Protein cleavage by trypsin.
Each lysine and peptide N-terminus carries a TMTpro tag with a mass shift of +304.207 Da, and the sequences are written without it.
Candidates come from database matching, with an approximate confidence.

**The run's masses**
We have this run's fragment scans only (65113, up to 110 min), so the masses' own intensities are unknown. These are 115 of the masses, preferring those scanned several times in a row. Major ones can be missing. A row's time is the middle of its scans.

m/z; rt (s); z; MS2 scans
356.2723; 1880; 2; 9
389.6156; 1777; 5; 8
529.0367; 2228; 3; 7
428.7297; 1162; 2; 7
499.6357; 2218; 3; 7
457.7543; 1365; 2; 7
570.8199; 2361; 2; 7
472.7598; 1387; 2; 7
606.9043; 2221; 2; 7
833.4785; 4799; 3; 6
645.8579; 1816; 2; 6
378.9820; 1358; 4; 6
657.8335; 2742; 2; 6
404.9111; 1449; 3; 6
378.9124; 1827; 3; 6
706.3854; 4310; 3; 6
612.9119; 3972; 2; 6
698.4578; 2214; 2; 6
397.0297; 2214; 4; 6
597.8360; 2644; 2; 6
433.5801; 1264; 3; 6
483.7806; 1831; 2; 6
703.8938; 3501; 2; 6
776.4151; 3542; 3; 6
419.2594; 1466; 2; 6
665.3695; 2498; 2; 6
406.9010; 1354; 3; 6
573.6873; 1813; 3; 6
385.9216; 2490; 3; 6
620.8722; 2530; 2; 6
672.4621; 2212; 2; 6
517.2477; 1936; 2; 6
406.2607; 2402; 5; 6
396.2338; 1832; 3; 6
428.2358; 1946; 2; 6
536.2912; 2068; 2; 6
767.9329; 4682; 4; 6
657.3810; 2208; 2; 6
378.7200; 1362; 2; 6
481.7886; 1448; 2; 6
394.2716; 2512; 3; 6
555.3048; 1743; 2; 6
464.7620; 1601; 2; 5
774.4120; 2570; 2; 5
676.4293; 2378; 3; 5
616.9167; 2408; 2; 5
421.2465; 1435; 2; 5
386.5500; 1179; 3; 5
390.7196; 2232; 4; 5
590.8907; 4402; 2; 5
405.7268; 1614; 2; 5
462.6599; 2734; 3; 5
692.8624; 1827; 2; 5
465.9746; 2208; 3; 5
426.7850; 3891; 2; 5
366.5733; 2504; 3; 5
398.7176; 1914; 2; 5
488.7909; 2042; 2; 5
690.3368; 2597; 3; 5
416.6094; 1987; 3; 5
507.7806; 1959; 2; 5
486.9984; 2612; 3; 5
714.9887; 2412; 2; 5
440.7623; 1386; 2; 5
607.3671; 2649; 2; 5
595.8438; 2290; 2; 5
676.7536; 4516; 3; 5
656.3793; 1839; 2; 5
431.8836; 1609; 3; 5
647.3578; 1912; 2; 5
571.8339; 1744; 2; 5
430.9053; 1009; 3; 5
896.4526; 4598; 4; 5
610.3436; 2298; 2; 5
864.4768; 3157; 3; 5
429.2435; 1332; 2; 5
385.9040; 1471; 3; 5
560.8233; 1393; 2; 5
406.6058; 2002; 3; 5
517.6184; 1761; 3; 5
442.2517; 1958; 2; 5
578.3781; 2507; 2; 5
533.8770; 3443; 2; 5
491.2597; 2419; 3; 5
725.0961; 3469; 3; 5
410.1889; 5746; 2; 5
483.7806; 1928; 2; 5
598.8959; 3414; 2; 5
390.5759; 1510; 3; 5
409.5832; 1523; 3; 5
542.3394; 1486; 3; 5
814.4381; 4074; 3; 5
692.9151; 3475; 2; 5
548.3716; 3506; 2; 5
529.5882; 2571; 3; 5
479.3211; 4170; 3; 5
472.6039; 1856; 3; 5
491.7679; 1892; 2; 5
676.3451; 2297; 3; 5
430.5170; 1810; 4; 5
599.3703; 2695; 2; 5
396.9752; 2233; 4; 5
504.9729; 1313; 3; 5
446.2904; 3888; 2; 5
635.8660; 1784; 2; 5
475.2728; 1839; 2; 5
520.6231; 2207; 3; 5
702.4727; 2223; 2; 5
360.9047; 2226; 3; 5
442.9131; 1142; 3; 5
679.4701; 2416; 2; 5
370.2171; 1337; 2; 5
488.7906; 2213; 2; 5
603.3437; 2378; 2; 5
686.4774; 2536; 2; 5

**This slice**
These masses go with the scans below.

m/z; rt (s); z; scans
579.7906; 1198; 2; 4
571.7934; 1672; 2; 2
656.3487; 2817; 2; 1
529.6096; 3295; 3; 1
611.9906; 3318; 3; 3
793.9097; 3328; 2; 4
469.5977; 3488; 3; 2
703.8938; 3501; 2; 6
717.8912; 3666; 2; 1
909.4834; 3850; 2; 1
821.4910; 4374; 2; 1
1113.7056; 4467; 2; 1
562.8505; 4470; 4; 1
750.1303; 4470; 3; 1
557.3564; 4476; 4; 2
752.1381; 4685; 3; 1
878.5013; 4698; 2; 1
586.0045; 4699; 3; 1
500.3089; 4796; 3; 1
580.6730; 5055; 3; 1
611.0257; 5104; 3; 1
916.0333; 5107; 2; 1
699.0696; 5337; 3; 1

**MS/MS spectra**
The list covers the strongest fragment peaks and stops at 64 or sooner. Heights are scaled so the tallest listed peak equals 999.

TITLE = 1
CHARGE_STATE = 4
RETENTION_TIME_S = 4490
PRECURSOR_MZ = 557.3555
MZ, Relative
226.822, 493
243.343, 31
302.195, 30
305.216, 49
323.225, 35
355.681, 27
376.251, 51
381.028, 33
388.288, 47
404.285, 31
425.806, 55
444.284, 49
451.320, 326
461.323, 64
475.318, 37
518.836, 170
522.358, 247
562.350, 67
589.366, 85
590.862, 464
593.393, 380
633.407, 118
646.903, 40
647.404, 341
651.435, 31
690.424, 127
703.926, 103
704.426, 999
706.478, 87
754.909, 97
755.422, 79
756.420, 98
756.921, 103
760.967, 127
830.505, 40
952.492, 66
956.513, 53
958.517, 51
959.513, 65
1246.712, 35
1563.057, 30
Best hit: KLADSGLNIIAAK (prob. 99%)
Peaks accounted for: {"y_1": 451.320, "y_2": 522.358, "y_3": 593.393, "y_4": 706.478, "b_2^2+": 425.806, "b_3^2+": 461.323, "b_4^2+": 518.836, "b_5^2+": 562.350, "b_6^2+": 590.862, "b_7^2+": 647.404, "b_8^2+": 704.426, "b_9^2+": 760.967, "cleaved tag": 305.216}

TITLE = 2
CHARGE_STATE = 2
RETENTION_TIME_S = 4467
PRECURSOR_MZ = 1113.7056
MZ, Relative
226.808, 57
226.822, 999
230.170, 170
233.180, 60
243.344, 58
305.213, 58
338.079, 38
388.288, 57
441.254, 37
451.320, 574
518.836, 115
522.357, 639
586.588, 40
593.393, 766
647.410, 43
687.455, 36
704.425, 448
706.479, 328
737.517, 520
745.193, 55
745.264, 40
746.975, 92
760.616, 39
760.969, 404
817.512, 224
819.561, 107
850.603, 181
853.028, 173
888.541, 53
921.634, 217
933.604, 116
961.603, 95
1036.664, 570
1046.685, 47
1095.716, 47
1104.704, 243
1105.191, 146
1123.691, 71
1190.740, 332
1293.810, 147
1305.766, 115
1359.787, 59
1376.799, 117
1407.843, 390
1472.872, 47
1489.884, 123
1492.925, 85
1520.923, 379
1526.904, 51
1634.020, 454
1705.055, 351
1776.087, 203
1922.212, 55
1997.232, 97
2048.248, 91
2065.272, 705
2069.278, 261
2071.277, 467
Same neutral mass as scan 1, at another charge and at about the same time. The peaks in common include scan 1's b_7^2+, b_8^2+, b_9^2+, y_1, y_2, y_3 and y_4.
Best hit: KLADSGLNIIAAK (prob. 99%)
Peaks accounted for: {"y_1": 451.320, "y_2": 522.357, "y_3": 593.393, "y_4": 706.479, "y_5": 819.561, "y_6": 933.604, "y_7": 1046.685, "y_9": 1190.740, "y_10": 1305.766, "y_11": 1376.799, "y_12": 1489.884, "b_1": 737.517, "b_2": 850.603, "b_3": 921.634, "b_4": 1036.664, "b_5": 1123.691, "b_7": 1293.810, "b_7^2+": 647.410, "b_8": 1407.843, "b_8^2+": 704.425, "b_9": 1520.923, "b_9^2+": 760.969, "b_10": 1634.020, "b_10^2+": 817.512, "b_11": 1705.055, "b_11^2+": 853.028, "b_12": 1776.087, "b_12^2+": 888.541, "y_11-17": 1359.787, "y_12-17": 1472.872, "a_9": 1492.925, "prec-18^2+": 1104.704, "prec-17^2+": 1105.191, "cleaved tag": 305.213}

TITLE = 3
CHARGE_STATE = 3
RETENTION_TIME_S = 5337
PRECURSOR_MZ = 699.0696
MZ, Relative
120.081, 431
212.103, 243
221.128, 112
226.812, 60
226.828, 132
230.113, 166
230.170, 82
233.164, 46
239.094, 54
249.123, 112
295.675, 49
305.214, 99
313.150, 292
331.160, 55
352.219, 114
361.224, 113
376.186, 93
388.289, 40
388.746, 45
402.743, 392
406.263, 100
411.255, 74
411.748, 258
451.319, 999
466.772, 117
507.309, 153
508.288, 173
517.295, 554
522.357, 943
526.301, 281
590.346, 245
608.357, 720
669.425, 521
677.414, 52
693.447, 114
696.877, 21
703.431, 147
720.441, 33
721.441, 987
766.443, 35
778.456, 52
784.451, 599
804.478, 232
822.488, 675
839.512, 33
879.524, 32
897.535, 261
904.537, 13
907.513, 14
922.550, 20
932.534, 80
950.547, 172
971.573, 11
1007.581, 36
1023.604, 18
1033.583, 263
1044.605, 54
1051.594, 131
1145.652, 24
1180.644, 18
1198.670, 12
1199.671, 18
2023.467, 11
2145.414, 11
Best hit: TTTLTQTFLDFAK (prob. 99%)
Peaks accounted for: {"y_1": 451.319, "y_2": 522.357, "y_3": 669.425, "y_4": 784.451, "y_5": 897.535, "y_6": 1044.605, "y_7": 1145.652, "b_1": 406.263, "b_2": 507.309, "b_3": 608.357, "b_4": 721.441, "b_5": 822.488, "b_6": 950.547, "b_7": 1051.594, "b_8": 1198.670, "y_4-18": 766.443, "y_5-18": 879.524, "b_3-18": 590.346, "b_4-18": 703.431, "b_5-18": 804.478, "b_6-18": 932.534, "b_7-18": 1033.583, "b_8-18": 1180.644, "a_4": 693.447, "a_6": 922.550, "a_7": 1023.604, "internal TQ-18": 212.103, "internal TF-28": 221.128, "internal TQ": 230.113, "internal TF": 249.123, "internal TQT-18": 313.150, "internal TQT": 331.160, "internal FLD": 376.186, "immonium F": 120.081, "cleaved tag": 305.214}

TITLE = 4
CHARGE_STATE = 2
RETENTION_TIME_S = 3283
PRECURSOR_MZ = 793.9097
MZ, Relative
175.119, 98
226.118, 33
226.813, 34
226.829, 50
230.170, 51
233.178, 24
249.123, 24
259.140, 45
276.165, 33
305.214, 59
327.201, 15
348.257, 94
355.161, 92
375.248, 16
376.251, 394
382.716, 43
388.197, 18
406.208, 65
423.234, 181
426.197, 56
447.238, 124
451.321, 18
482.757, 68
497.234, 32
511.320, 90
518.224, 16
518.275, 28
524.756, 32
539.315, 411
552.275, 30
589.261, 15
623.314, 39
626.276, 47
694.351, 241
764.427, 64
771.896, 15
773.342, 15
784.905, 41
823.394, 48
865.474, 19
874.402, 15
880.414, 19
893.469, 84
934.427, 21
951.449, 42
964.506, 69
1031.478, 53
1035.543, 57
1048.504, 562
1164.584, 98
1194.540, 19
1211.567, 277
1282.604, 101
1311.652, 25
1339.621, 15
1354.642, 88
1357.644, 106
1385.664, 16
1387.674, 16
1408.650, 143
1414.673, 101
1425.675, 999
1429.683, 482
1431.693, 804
Best hit: AYPQEAAEFTR (prob. 99%)
Peaks accounted for: {"y_1": 175.119, "y_2": 276.165, "y_3": 423.234, "y_4": 552.275, "y_5": 623.314, "y_6": 694.351, "y_7": 823.394, "y_8": 951.449, "y_9": 1048.504, "y_9^2+": 524.756, "y_10": 1211.567, "b_1": 376.251, "b_2": 539.315, "b_4": 764.427, "b_5": 893.469, "b_6": 964.506, "b_7": 1035.543, "b_8": 1164.584, "b_9": 1311.652, "y_2-17": 259.140, "y_3-17": 406.208, "y_8-17": 934.427, "y_9-17": 1031.478, "y_10-17": 1194.540, "a_1": 348.257, "a_2": 511.320, "a_5": 865.474, "prec-18^2+": 784.905, "internal PQ": 226.118, "internal FT": 249.123, "internal PQE": 355.161, "internal PQEA": 426.197, "internal PQEAA": 497.234, "internal YPQE": 518.224, "internal PQEAAE": 626.276, "cleaved tag": 305.214}

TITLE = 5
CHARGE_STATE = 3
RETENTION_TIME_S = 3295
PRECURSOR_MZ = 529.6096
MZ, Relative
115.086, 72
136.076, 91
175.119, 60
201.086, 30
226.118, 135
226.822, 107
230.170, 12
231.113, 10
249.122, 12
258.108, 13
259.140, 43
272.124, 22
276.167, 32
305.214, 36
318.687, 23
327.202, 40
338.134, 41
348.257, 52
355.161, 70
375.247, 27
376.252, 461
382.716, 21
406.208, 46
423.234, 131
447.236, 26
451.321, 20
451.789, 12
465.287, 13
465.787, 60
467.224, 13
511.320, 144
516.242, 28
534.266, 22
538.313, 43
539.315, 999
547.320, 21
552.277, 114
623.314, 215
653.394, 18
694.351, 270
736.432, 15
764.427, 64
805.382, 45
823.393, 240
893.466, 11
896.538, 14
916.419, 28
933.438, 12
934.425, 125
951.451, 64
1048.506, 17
Same neutral mass as scan 4, in a different charge state and at about the same time. Recurring here: scan 4's y_2, y_3, y_4, y_5, y_6, y_7, y_8 and y_9.
Best hit: AYPQEAAEFTR (prob. 99%)
Peaks accounted for: {"y_1": 175.119, "y_2": 276.167, "y_3": 423.234, "y_4": 552.277, "y_5": 623.314, "y_6": 694.351, "y_7": 823.393, "y_8": 951.451, "y_9": 1048.506, "b_1": 376.252, "b_2": 539.315, "b_4": 764.427, "b_5": 893.466, "y_2-17": 259.140, "y_3-17": 406.208, "y_4-18": 534.266, "y_7-18": 805.382, "y_8-18": 933.438, "y_8-17": 934.425, "y_8-18^2+": 467.224, "y_9-17^2+": 516.242, "a_1": 348.257, "a_2": 511.320, "a_4": 736.432, "internal EA": 201.086, "internal PQ": 226.118, "internal FT-18": 231.113, "internal FT": 249.122, "internal QE": 258.108, "internal EAA": 272.124, "internal PQE": 355.161, "immonium Y": 136.076, "cleaved tag": 305.214}

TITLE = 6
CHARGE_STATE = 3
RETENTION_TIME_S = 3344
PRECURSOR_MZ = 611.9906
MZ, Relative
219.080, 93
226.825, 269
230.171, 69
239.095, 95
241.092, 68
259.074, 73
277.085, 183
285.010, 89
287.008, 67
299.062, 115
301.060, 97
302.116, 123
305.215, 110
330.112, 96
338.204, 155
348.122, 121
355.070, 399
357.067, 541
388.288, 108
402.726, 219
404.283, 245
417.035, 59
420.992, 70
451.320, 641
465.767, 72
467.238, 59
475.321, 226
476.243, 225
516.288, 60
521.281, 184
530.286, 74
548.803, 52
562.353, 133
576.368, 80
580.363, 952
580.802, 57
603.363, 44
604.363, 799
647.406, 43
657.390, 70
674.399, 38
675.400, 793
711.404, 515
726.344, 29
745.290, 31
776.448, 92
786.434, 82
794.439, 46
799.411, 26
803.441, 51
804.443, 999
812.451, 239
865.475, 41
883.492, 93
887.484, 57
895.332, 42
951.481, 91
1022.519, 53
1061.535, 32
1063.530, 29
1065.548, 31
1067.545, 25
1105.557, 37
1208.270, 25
Best hit: VAEAEM(+15.99)ATMEK (prob. 99%)
Peaks accounted for: {"y_1": 451.320, "y_2": 580.363, "y_3": 711.404, "y_4": 812.451, "y_5": 883.492, "b_1": 404.283, "b_2": 475.321, "b_3": 604.363, "b_4": 675.400, "b_5": 804.443, "b_6": 951.481, "b_7": 1022.519, "y_2-18": 562.353, "y_4-18": 794.439, "y_5-18": 865.475, "b_4-18": 657.390, "b_5-18": 786.434, "b_6-64": 887.484, "b_8-18": 1105.557, "a_3": 576.368, "a_4": 647.406, "a_5": 776.448, "internal M(+15.99)A": 219.080, "internal EM(+15.99)-18": 259.074, "internal EM(+15.99)": 277.085, "internal AEM(+15.99)-18": 330.112, "internal AEM(+15.99)": 348.122, "cleaved tag": 305.215}

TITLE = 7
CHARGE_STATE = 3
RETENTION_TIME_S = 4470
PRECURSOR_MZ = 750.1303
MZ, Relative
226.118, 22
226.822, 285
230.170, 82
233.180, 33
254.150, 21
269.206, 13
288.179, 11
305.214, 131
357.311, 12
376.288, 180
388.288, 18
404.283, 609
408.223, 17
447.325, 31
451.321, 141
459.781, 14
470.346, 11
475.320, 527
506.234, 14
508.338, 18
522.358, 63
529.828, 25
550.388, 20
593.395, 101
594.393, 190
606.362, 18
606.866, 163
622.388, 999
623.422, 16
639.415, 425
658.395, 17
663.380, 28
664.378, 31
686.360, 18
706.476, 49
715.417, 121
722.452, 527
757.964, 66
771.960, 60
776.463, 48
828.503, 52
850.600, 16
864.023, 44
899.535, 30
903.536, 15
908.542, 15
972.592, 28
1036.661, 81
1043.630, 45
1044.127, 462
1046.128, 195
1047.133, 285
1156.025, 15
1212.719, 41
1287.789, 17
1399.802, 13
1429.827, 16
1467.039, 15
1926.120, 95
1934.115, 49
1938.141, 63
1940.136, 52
Best hit: unidentified

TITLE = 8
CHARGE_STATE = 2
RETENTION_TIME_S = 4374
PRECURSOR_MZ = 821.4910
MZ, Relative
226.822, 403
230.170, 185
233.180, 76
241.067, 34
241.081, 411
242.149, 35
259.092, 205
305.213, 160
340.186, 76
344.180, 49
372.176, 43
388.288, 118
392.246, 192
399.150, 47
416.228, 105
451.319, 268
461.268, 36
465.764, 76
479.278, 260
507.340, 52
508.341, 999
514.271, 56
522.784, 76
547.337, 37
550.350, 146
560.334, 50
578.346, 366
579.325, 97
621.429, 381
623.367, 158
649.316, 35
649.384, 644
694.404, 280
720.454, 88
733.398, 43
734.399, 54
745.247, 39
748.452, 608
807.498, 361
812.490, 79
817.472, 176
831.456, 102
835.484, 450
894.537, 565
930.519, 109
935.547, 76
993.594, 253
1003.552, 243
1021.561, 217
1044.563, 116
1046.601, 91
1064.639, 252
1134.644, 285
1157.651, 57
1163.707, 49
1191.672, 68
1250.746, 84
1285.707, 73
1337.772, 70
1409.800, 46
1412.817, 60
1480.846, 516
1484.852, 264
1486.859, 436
Best hit: SSVAVSWIGK (prob. 99%)
Peaks accounted for: {"y_1": 451.319, "y_2": 508.341, "y_3": 621.429, "y_4": 807.498, "y_5": 894.537, "y_7": 1064.639, "y_8": 1163.707, "y_9": 1250.746, "b_1": 392.246, "b_2": 479.278, "b_3": 578.346, "b_4": 649.384, "b_5": 748.452, "b_6": 835.484, "b_7": 1021.561, "b_8": 1134.644, "b_9": 1191.672, "b_2-18": 461.268, "b_3-18": 560.334, "b_6-18": 817.472, "b_7-18": 1003.552, "a_3": 550.350, "a_5": 720.454, "prec-18^2+": 812.490, "cleaved tag": 305.213}

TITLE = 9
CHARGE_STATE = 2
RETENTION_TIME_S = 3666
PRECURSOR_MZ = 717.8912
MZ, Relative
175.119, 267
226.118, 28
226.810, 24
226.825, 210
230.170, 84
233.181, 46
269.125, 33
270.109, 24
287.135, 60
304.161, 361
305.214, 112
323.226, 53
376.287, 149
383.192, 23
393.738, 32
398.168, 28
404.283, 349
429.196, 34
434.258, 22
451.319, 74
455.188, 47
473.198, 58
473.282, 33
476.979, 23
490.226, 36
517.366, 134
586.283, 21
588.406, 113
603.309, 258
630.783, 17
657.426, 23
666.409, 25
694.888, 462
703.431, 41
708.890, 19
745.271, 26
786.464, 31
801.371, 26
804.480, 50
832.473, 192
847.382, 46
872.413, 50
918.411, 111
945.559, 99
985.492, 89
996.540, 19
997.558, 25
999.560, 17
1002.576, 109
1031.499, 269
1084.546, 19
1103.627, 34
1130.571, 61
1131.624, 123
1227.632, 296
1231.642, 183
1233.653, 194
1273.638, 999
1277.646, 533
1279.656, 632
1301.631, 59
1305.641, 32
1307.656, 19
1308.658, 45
Best hit: VIAS(+27.99)ELGEER (prob. 90%)
Peaks accounted for: {"y_1": 175.119, "y_2": 304.161, "y_4": 490.226, "y_5": 603.309, "y_7": 847.382, "y_8": 918.411, "y_9": 1031.499, "b_1": 404.283, "b_2": 517.366, "b_3": 588.406, "b_4": 703.431, "b_5": 832.473, "b_6": 945.559, "b_7": 1002.576, "b_8": 1131.624, "y_2-17": 287.135, "y_4-17": 473.198, "y_5-17": 586.283, "a_1": 376.287, "a_5": 804.480, "a_8": 1103.627, "prec-18^2+": 708.890, "internal IAS(+27.99)E": 429.196, "cleaved tag": 305.214}

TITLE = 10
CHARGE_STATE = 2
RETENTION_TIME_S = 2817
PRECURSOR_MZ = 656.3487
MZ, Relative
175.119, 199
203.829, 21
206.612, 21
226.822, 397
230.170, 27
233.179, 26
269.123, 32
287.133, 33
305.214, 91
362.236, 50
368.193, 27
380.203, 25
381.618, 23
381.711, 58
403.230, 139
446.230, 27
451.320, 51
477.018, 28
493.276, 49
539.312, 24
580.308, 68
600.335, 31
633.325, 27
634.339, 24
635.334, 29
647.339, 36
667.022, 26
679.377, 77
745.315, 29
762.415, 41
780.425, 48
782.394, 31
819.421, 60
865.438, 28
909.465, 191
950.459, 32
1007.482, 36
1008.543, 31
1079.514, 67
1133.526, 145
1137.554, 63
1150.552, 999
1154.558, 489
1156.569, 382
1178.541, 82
Best hit: GMSVTEVER (prob. 99%)
Peaks accounted for: {"y_1": 175.119, "y_3": 403.230, "y_5": 633.325, "y_7": 819.421, "y_8": 950.459, "b_1": 362.236, "b_2": 493.276, "b_3": 580.308, "b_4": 679.377, "b_5": 780.425, "b_6": 909.465, "b_7": 1008.543, "y_2-17": 287.133, "b_5-18": 762.415, "prec-18^2+": 647.339, "cleaved tag": 305.214}

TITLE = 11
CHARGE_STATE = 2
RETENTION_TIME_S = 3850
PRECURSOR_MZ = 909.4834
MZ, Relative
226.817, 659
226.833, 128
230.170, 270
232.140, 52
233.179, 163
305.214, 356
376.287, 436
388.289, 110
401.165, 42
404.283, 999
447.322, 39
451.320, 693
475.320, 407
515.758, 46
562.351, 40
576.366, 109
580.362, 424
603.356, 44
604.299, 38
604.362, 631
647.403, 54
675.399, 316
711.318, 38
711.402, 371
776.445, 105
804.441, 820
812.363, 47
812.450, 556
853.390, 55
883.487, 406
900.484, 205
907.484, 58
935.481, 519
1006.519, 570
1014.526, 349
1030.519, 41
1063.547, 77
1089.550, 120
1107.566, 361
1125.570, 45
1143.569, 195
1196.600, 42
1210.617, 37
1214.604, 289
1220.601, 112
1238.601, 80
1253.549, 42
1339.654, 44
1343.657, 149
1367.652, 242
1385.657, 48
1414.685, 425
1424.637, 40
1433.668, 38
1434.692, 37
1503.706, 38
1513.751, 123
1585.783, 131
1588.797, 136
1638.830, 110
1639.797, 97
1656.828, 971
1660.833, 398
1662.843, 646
Compared with scan 6, the neutral mass is about 16.00 Da lighter. The peaks in common include scan 6's b_3, b_4, b_5, y_1, y_2, y_3, y_4 and y_5. Shifted by that mass: scan 6's b_6 to 935.481, b_7 to 1006.519.
Best hit: VAEAEMATMEK (prob. 99%)
Peaks accounted for: {"y_1": 451.320, "y_2": 580.362, "y_3": 711.402, "y_4": 812.450, "y_5": 883.487, "y_6": 1014.526, "y_7": 1143.569, "y_8": 1214.604, "y_9": 1343.657, "y_10": 1414.685, "b_1": 404.283, "b_2": 475.320, "b_3": 604.362, "b_4": 675.399, "b_5": 804.441, "b_6": 935.481, "b_7": 1006.519, "b_8": 1107.566, "b_9": 1238.601, "b_10": 1367.652, "y_2-18": 562.351, "y_8-18": 1196.600, "b_8-18": 1089.550, "b_9-18": 1220.601, "a_1": 376.287, "a_2": 447.322, "a_3": 576.366, "a_4": 647.403, "a_5": 776.445, "a_6": 907.484, "a_9": 1210.617, "a_10": 1339.654, "prec-18^2+": 900.484, "internal AEAE": 401.165, "cleaved tag": 305.214}

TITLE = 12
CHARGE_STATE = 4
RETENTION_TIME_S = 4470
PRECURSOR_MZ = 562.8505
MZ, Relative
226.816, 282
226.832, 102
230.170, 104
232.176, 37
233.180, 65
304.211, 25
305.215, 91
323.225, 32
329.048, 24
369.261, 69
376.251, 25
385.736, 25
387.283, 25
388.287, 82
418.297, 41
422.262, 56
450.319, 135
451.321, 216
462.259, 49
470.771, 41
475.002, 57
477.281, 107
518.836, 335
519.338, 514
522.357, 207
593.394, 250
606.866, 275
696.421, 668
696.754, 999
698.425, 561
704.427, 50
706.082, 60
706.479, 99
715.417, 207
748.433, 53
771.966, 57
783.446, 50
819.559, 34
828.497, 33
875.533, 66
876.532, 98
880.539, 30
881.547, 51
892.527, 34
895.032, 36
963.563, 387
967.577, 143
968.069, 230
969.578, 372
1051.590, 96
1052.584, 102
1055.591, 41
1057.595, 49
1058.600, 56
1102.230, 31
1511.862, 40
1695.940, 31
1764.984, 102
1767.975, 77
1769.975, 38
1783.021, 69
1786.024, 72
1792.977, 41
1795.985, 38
Best hit: unidentified

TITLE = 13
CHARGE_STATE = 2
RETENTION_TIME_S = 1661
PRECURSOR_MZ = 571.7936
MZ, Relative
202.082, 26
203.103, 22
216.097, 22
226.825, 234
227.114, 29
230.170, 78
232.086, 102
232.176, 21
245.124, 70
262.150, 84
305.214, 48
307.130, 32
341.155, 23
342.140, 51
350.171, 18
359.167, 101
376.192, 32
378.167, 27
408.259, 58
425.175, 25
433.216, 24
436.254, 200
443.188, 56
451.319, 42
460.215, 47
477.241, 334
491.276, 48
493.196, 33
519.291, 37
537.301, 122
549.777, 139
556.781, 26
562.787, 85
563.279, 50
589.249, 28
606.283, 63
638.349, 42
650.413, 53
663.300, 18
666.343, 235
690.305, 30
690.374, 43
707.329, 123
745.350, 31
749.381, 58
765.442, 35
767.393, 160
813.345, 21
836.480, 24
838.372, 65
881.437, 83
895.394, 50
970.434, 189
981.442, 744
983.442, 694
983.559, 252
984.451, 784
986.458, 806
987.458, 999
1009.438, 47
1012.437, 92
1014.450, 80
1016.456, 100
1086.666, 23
Best hit: MTETNSR (prob. 98%)
Peaks accounted for: {"y_2": 262.150, "y_3": 376.192, "y_4": 477.241, "y_5": 606.283, "y_6": 707.329, "b_1": 436.254, "b_2": 537.301, "b_3": 666.343, "b_4": 767.393, "b_5": 881.437, "y_2-17": 245.124, "y_3-17": 359.167, "y_4-17": 460.215, "y_6-17": 690.305, "b_2-18": 519.291, "b_4-18": 749.381, "a_1": 408.259, "a_3": 638.349, "prec-18^2+": 562.787, "prec-17^2+": 563.279, "cleaved tag": 305.214}

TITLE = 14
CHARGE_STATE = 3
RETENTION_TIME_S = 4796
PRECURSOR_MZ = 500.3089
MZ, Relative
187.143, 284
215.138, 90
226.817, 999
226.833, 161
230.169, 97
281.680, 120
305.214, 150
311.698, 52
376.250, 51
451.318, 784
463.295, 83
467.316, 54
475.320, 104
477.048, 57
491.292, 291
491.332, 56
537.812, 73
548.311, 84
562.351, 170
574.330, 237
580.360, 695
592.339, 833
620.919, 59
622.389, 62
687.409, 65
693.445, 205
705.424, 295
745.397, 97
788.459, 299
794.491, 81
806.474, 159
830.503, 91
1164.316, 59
Best hit: WTLTLEK (prob. 99%)
Peaks accounted for: {"y_1": 451.318, "y_2": 580.360, "y_3": 693.445, "y_4": 794.491, "b_1": 491.292, "b_2": 592.339, "b_3": 705.424, "b_4": 806.474, "y_2-18": 562.351, "y_2-18^2+": 281.680, "b_2-18": 574.330, "b_3-18": 687.409, "b_4-18": 788.459, "a_1": 463.295, "internal TL-28": 187.143, "internal TL": 215.138, "cleaved tag": 305.214}

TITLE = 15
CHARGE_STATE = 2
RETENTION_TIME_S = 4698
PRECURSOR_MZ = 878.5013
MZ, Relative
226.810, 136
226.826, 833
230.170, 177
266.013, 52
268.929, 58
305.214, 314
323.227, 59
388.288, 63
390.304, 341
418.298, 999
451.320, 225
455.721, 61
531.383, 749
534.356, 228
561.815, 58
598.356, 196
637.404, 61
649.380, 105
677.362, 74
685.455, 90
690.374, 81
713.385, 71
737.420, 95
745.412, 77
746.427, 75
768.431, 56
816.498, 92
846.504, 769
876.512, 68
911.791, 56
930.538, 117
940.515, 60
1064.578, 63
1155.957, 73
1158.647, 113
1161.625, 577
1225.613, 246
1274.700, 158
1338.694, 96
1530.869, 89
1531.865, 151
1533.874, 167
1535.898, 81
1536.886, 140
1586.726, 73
Best hit: ILPGMNLDM(+15.99)K (prob. 99%)
Peaks accounted for: {"y_1": 451.320, "y_2": 598.356, "y_3": 713.385, "y_5": 940.515, "y_8": 1225.613, "y_9": 1338.694, "b_1": 418.298, "b_2": 531.383, "b_4": 685.455, "b_5": 816.498, "b_6": 930.538, "b_8": 1158.647, "y_2-64": 534.356, "y_3-64": 649.380, "y_5-64": 876.512, "y_7-64": 1064.578, "y_8-64": 1161.625, "y_9-64": 1274.700, "a_1": 390.304, "prec-64^2+": 846.504, "cleaved tag": 305.214}

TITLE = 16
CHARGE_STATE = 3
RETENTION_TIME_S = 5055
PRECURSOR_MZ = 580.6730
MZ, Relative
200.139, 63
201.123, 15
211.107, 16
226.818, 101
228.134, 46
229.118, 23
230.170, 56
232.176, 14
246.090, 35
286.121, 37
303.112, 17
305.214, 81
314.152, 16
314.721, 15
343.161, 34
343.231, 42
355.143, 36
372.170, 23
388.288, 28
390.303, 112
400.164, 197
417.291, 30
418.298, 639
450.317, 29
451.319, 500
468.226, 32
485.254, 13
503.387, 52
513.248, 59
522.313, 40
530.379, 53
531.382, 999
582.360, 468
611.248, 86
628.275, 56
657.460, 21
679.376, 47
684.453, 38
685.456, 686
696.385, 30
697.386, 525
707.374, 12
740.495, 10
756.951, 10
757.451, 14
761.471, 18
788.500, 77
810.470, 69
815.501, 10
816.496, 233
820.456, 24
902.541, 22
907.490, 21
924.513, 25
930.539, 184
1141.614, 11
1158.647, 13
Compared with scan 15, the neutral mass is about 15.99 Da lighter. The peaks in common include scan 15's b_1, b_2, b_4, b_5, b_6, b_8 and y_1. Shifted by that mass: scan 15's y_2 to 582.360, y_3 to 697.386, y_5 to 924.513.
Best hit: ILPGMNLDMK (prob. 99%)
Peaks accounted for: {"y_1": 451.319, "y_2": 582.360, "y_3": 697.386, "y_4": 810.470, "y_5": 924.513, "b_1": 418.298, "b_2": 531.382, "b_4": 685.456, "b_5": 816.496, "b_6": 930.539, "b_8": 1158.647, "y_3-18": 679.376, "y_5-17": 907.490, "b_8-17": 1141.614, "a_1": 390.303, "a_2": 503.387, "a_4": 657.460, "a_5": 788.500, "a_6": 902.541, "internal NL-28": 200.139, "internal LD-28": 201.123, "internal NL": 228.134, "internal LD": 229.118, "internal MN": 246.090, "internal PGM": 286.121, "internal GMN": 303.112, "internal NLD": 343.161, "internal PGMN": 400.164, "internal PGMNL": 513.248, "internal PGMNLD": 628.275, "cleaved tag": 305.214}

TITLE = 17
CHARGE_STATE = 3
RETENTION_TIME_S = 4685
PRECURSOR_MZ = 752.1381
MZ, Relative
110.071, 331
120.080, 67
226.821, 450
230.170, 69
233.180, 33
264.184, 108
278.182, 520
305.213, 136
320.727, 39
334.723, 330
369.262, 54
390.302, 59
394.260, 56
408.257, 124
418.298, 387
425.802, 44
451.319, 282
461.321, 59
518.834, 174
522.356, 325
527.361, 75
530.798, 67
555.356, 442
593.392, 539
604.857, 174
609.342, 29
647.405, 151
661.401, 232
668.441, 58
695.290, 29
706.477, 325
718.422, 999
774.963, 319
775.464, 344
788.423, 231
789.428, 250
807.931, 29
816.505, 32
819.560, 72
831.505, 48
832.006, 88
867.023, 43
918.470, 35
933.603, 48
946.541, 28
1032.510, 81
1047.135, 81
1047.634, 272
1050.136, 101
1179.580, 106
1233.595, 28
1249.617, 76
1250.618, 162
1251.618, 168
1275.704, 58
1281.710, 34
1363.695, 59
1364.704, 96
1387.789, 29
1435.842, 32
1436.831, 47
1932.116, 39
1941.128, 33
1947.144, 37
Against scan 2, the neutral mass is about 28.00 Da heavier. The peaks in common include that scan's y_1, y_2, y_3, y_4, y_5 and y_6. Shifted by that mass, divided by the ion's charge: that scan's b_7^2+ to 661.401, b_8 to 1435.842, b_8^2+ to 718.422, b_9^2+ to 774.963, b_10^2+ to 831.505.
Best hit: KLADS(+27.99)GLNIIAAK (prob. 90%)
Peaks accounted for: {"y_1": 451.319, "y_2": 522.356, "y_3": 593.392, "y_4": 706.477, "y_5": 819.560, "y_6": 933.603, "b_1^2+": 369.262, "b_2^2+": 425.802, "b_3^2+": 461.321, "b_4^2+": 518.834, "b_6^2+": 604.857, "b_7^2+": 661.401, "b_8": 1435.842, "b_8^2+": 718.422, "b_9^2+": 774.963, "b_10^2+": 831.505, "b_11^2+": 867.023, "cleaved tag": 305.213, "b_9^2+ 13C": 775.464, "b_10^2+ 13C": 832.006}

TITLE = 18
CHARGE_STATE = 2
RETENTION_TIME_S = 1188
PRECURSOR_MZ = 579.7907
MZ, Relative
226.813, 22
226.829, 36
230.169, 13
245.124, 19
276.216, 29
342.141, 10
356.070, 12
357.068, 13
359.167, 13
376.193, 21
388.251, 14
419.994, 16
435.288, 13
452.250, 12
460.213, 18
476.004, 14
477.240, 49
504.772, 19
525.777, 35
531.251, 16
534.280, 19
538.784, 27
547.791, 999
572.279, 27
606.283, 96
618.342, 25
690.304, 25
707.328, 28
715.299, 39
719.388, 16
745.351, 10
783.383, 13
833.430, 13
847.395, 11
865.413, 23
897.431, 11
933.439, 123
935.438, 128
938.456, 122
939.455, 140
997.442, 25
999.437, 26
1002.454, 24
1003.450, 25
Against scan 13, this peptide measures about 15.99 Da heavier. The peaks in common include that scan's y_3, y_4, y_5 and y_6. Moved by the same mass: that scan's b_1 to 452.250, b_4 to 783.383, b_5 to 897.431.
Best hit: M(+15.99)TETNSR (prob. 90%)
Peaks accounted for: {"y_3": 376.193, "y_4": 477.240, "y_5": 606.283, "y_6": 707.328, "b_1": 452.250, "b_4": 783.383, "b_5": 897.431, "y_2-17": 245.124, "y_3-17": 359.167, "y_4-17": 460.213, "y_6-17": 690.304, "b_3-64": 618.342, "b_4-64": 719.388, "b_5-64": 833.430, "prec-64^2+": 547.791}

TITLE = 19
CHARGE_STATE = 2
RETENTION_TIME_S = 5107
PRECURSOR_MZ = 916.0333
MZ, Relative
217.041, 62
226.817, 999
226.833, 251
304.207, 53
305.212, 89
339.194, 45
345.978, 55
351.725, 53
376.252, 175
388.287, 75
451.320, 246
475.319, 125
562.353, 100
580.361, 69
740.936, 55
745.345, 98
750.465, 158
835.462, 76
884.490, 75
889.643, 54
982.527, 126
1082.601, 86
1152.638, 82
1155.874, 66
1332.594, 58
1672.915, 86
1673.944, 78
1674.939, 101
Best hit: AVSSWFVAVEK (prob. 99%)
Peaks accounted for: {"y_1": 451.320, "y_2": 580.361, "y_4": 750.465, "b_1": 376.252, "b_2": 475.319, "b_3": 562.353, "b_5": 835.462, "b_6": 982.527, "b_8": 1152.638, "cleaved tag": 305.212}

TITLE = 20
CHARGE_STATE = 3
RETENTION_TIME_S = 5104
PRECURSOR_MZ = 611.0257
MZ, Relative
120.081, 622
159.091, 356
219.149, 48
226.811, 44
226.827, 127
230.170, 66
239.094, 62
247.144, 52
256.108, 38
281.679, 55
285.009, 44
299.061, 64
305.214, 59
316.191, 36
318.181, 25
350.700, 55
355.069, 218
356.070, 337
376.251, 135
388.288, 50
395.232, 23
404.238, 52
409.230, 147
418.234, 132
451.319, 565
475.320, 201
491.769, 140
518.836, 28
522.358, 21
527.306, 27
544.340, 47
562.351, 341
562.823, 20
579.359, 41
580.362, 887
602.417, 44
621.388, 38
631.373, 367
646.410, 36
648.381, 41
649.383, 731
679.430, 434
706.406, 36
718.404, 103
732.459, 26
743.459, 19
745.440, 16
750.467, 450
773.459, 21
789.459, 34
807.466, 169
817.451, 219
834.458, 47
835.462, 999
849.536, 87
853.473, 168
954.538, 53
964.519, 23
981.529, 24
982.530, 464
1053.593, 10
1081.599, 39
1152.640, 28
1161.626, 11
Same neutral mass as scan 19, in a different charge state and at about the same time. Recurring here: scan 19's b_2, b_3, b_5, b_6, b_8, y_1, y_2 and y_4.
Best hit: AVSSWFVAVEK (prob. 99%)
Peaks accounted for: {"y_1": 451.319, "y_2": 580.362, "y_3": 679.430, "y_4": 750.467, "y_5": 849.536, "b_1": 376.251, "b_2": 475.320, "b_3": 562.351, "b_4": 649.383, "b_5": 835.462, "b_6": 982.530, "b_7": 1081.599, "b_8": 1152.640, "y_2-18^2+": 281.679, "y_4-18": 732.459, "b_3-18": 544.340, "b_4-18": 631.373, "b_5-18": 817.451, "b_6-18": 964.519, "a_4": 621.388, "a_5": 807.466, "a_6": 954.538, "internal FV-28": 219.149, "internal FV": 247.144, "internal FVA": 318.181, "immonium F": 120.081, "immonium W": 159.091, "cleaved tag": 305.214}

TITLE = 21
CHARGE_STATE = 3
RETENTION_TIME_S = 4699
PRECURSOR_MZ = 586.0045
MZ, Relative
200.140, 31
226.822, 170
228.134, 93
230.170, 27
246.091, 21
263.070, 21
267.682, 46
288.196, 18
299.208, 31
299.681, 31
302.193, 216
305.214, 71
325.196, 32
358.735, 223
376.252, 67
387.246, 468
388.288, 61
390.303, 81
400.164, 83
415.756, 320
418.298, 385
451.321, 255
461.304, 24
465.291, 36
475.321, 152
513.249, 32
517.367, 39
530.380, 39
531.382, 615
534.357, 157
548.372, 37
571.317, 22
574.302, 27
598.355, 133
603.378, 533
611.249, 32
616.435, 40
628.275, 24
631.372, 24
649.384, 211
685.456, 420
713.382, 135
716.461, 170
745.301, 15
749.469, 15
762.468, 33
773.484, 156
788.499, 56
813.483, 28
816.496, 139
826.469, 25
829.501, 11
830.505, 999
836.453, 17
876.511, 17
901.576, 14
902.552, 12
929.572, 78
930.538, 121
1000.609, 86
Same neutral mass as scan 15, at another charge and at about the same time. The peaks in common include that scan's b_1, b_2, b_4, b_5, b_6, y_1, y_2 and y_3.
Best hit: ILPGMNLDM(+15.99)K (prob. 99%)
Peaks accounted for: {"y_1": 451.321, "y_2": 598.355, "y_2^2+": 299.681, "y_3": 713.382, "y_4": 826.469, "b_1": 418.298, "b_2": 531.382, "b_4": 685.456, "b_5": 816.496, "b_6": 930.538, "y_2-64": 534.357, "y_2-64^2+": 267.682, "y_3-64": 649.384, "y_4-64": 762.468, "y_5-64": 876.511, "a_1": 390.303, "a_5": 788.499, "internal PGMN": 400.164, "internal PGMNL": 513.249, "internal PGMNLD": 628.275, "cleaved tag": 305.214}

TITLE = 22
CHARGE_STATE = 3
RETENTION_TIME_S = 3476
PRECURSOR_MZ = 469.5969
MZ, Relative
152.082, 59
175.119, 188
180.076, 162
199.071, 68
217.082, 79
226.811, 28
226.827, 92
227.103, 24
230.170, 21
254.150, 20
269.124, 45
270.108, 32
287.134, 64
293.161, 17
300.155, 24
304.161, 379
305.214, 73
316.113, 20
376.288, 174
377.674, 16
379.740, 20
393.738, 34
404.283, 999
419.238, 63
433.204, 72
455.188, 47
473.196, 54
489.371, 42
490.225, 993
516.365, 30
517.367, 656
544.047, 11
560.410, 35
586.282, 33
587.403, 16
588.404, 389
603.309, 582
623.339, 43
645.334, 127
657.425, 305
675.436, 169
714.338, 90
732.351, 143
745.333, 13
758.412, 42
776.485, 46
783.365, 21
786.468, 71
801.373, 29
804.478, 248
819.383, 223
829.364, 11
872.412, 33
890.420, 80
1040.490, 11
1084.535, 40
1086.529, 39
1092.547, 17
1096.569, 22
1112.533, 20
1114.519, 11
Compared with scan 9, the neutral mass is about 28.00 Da lighter. Shared peaks include scan 9's b_1, b_2, b_3, y_1, y_2, y_4 and y_5. Moved by the same mass: scan 9's b_4 to 675.436, b_5 to 804.478, y_7 to 819.383, y_8 to 890.420.
Best hit: VIASELGEER (prob. 99%)
Peaks accounted for: {"y_1": 175.119, "y_2": 304.161, "y_3": 433.204, "y_4": 490.225, "y_5": 603.309, "y_6": 732.351, "y_7": 819.383, "y_8": 890.420, "b_1": 404.283, "b_2": 517.367, "b_3": 588.404, "b_4": 675.436, "b_5": 804.478, "y_2-17": 287.134, "y_4-17": 473.196, "y_5-17": 586.282, "y_6-18": 714.338, "y_7-18": 801.373, "y_8-18": 872.412, "b_4-18": 657.425, "b_5-18": 786.468, "a_1": 376.288, "a_2": 489.371, "a_3": 560.410, "a_5": 776.485, "internal SE-18": 199.071, "internal SE": 217.082, "internal ELG": 300.155, "internal GEE": 316.113, "cleaved tag": 305.214}

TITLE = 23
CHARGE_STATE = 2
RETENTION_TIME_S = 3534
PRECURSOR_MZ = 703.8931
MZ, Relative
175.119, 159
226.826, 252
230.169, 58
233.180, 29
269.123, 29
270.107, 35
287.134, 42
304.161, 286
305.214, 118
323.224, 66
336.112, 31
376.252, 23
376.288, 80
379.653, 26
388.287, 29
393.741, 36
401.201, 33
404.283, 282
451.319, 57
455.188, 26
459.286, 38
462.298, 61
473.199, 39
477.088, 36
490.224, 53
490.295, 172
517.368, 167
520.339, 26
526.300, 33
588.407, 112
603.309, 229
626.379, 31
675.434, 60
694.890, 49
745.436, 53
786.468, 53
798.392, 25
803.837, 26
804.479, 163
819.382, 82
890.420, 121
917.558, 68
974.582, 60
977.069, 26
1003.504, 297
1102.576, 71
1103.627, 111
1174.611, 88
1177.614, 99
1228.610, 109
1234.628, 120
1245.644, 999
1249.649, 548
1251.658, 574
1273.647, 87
Same neutral mass as scan 22, in a different charge state. Shared peaks include that scan's b_4, b_5, y_1, y_2, y_4, y_5, y_7 and y_8.
Best hit: VIASELGEER (prob. 99%)
Peaks accounted for: {"y_1": 175.119, "y_2": 304.161, "y_4": 490.224, "y_5": 603.309, "y_7": 819.382, "y_8": 890.420, "y_9": 1003.504, "b_1": 404.283, "b_2": 517.368, "b_3": 588.407, "b_4": 675.434, "b_5": 804.479, "b_6": 917.558, "b_7": 974.582, "b_8": 1103.627, "y_2-17": 287.134, "y_4-17": 473.199, "b_5-18": 786.468, "a_1": 376.288, "prec-18^2+": 694.890, "internal IASE": 401.201, "cleaved tag": 305.214}

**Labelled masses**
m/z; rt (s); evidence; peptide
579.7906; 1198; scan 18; M(+15.99)TETNSR
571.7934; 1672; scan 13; MTETNSR
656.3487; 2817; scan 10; GMSVTEVER
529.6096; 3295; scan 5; AYPQEAAEFTR
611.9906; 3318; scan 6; VAEAEM(+15.99)ATMEK
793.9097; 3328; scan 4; AYPQEAAEFTR
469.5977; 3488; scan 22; VIASELGEER
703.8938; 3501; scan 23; VIASELGEER
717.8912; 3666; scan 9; VIAS(+27.99)ELGEER
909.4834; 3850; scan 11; VAEAEMATMEK
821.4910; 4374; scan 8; SSVAVSWIGK
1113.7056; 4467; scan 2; KLADSGLNIIAAK
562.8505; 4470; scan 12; unknown
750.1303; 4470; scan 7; unknown
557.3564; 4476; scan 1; KLADSGLNIIAAK
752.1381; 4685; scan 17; KLADS(+27.99)GLNIIAAK
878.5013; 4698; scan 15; ILPGMNLDM(+15.99)K
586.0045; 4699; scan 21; ILPGMNLDM(+15.99)K
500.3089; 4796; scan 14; WTLTLEK
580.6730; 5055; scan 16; ILPGMNLDMK
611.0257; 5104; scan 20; AVSSWFVAVEK
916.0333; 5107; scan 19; AVSSWFVAVEK
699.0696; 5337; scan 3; TTTLTQTFLDFAK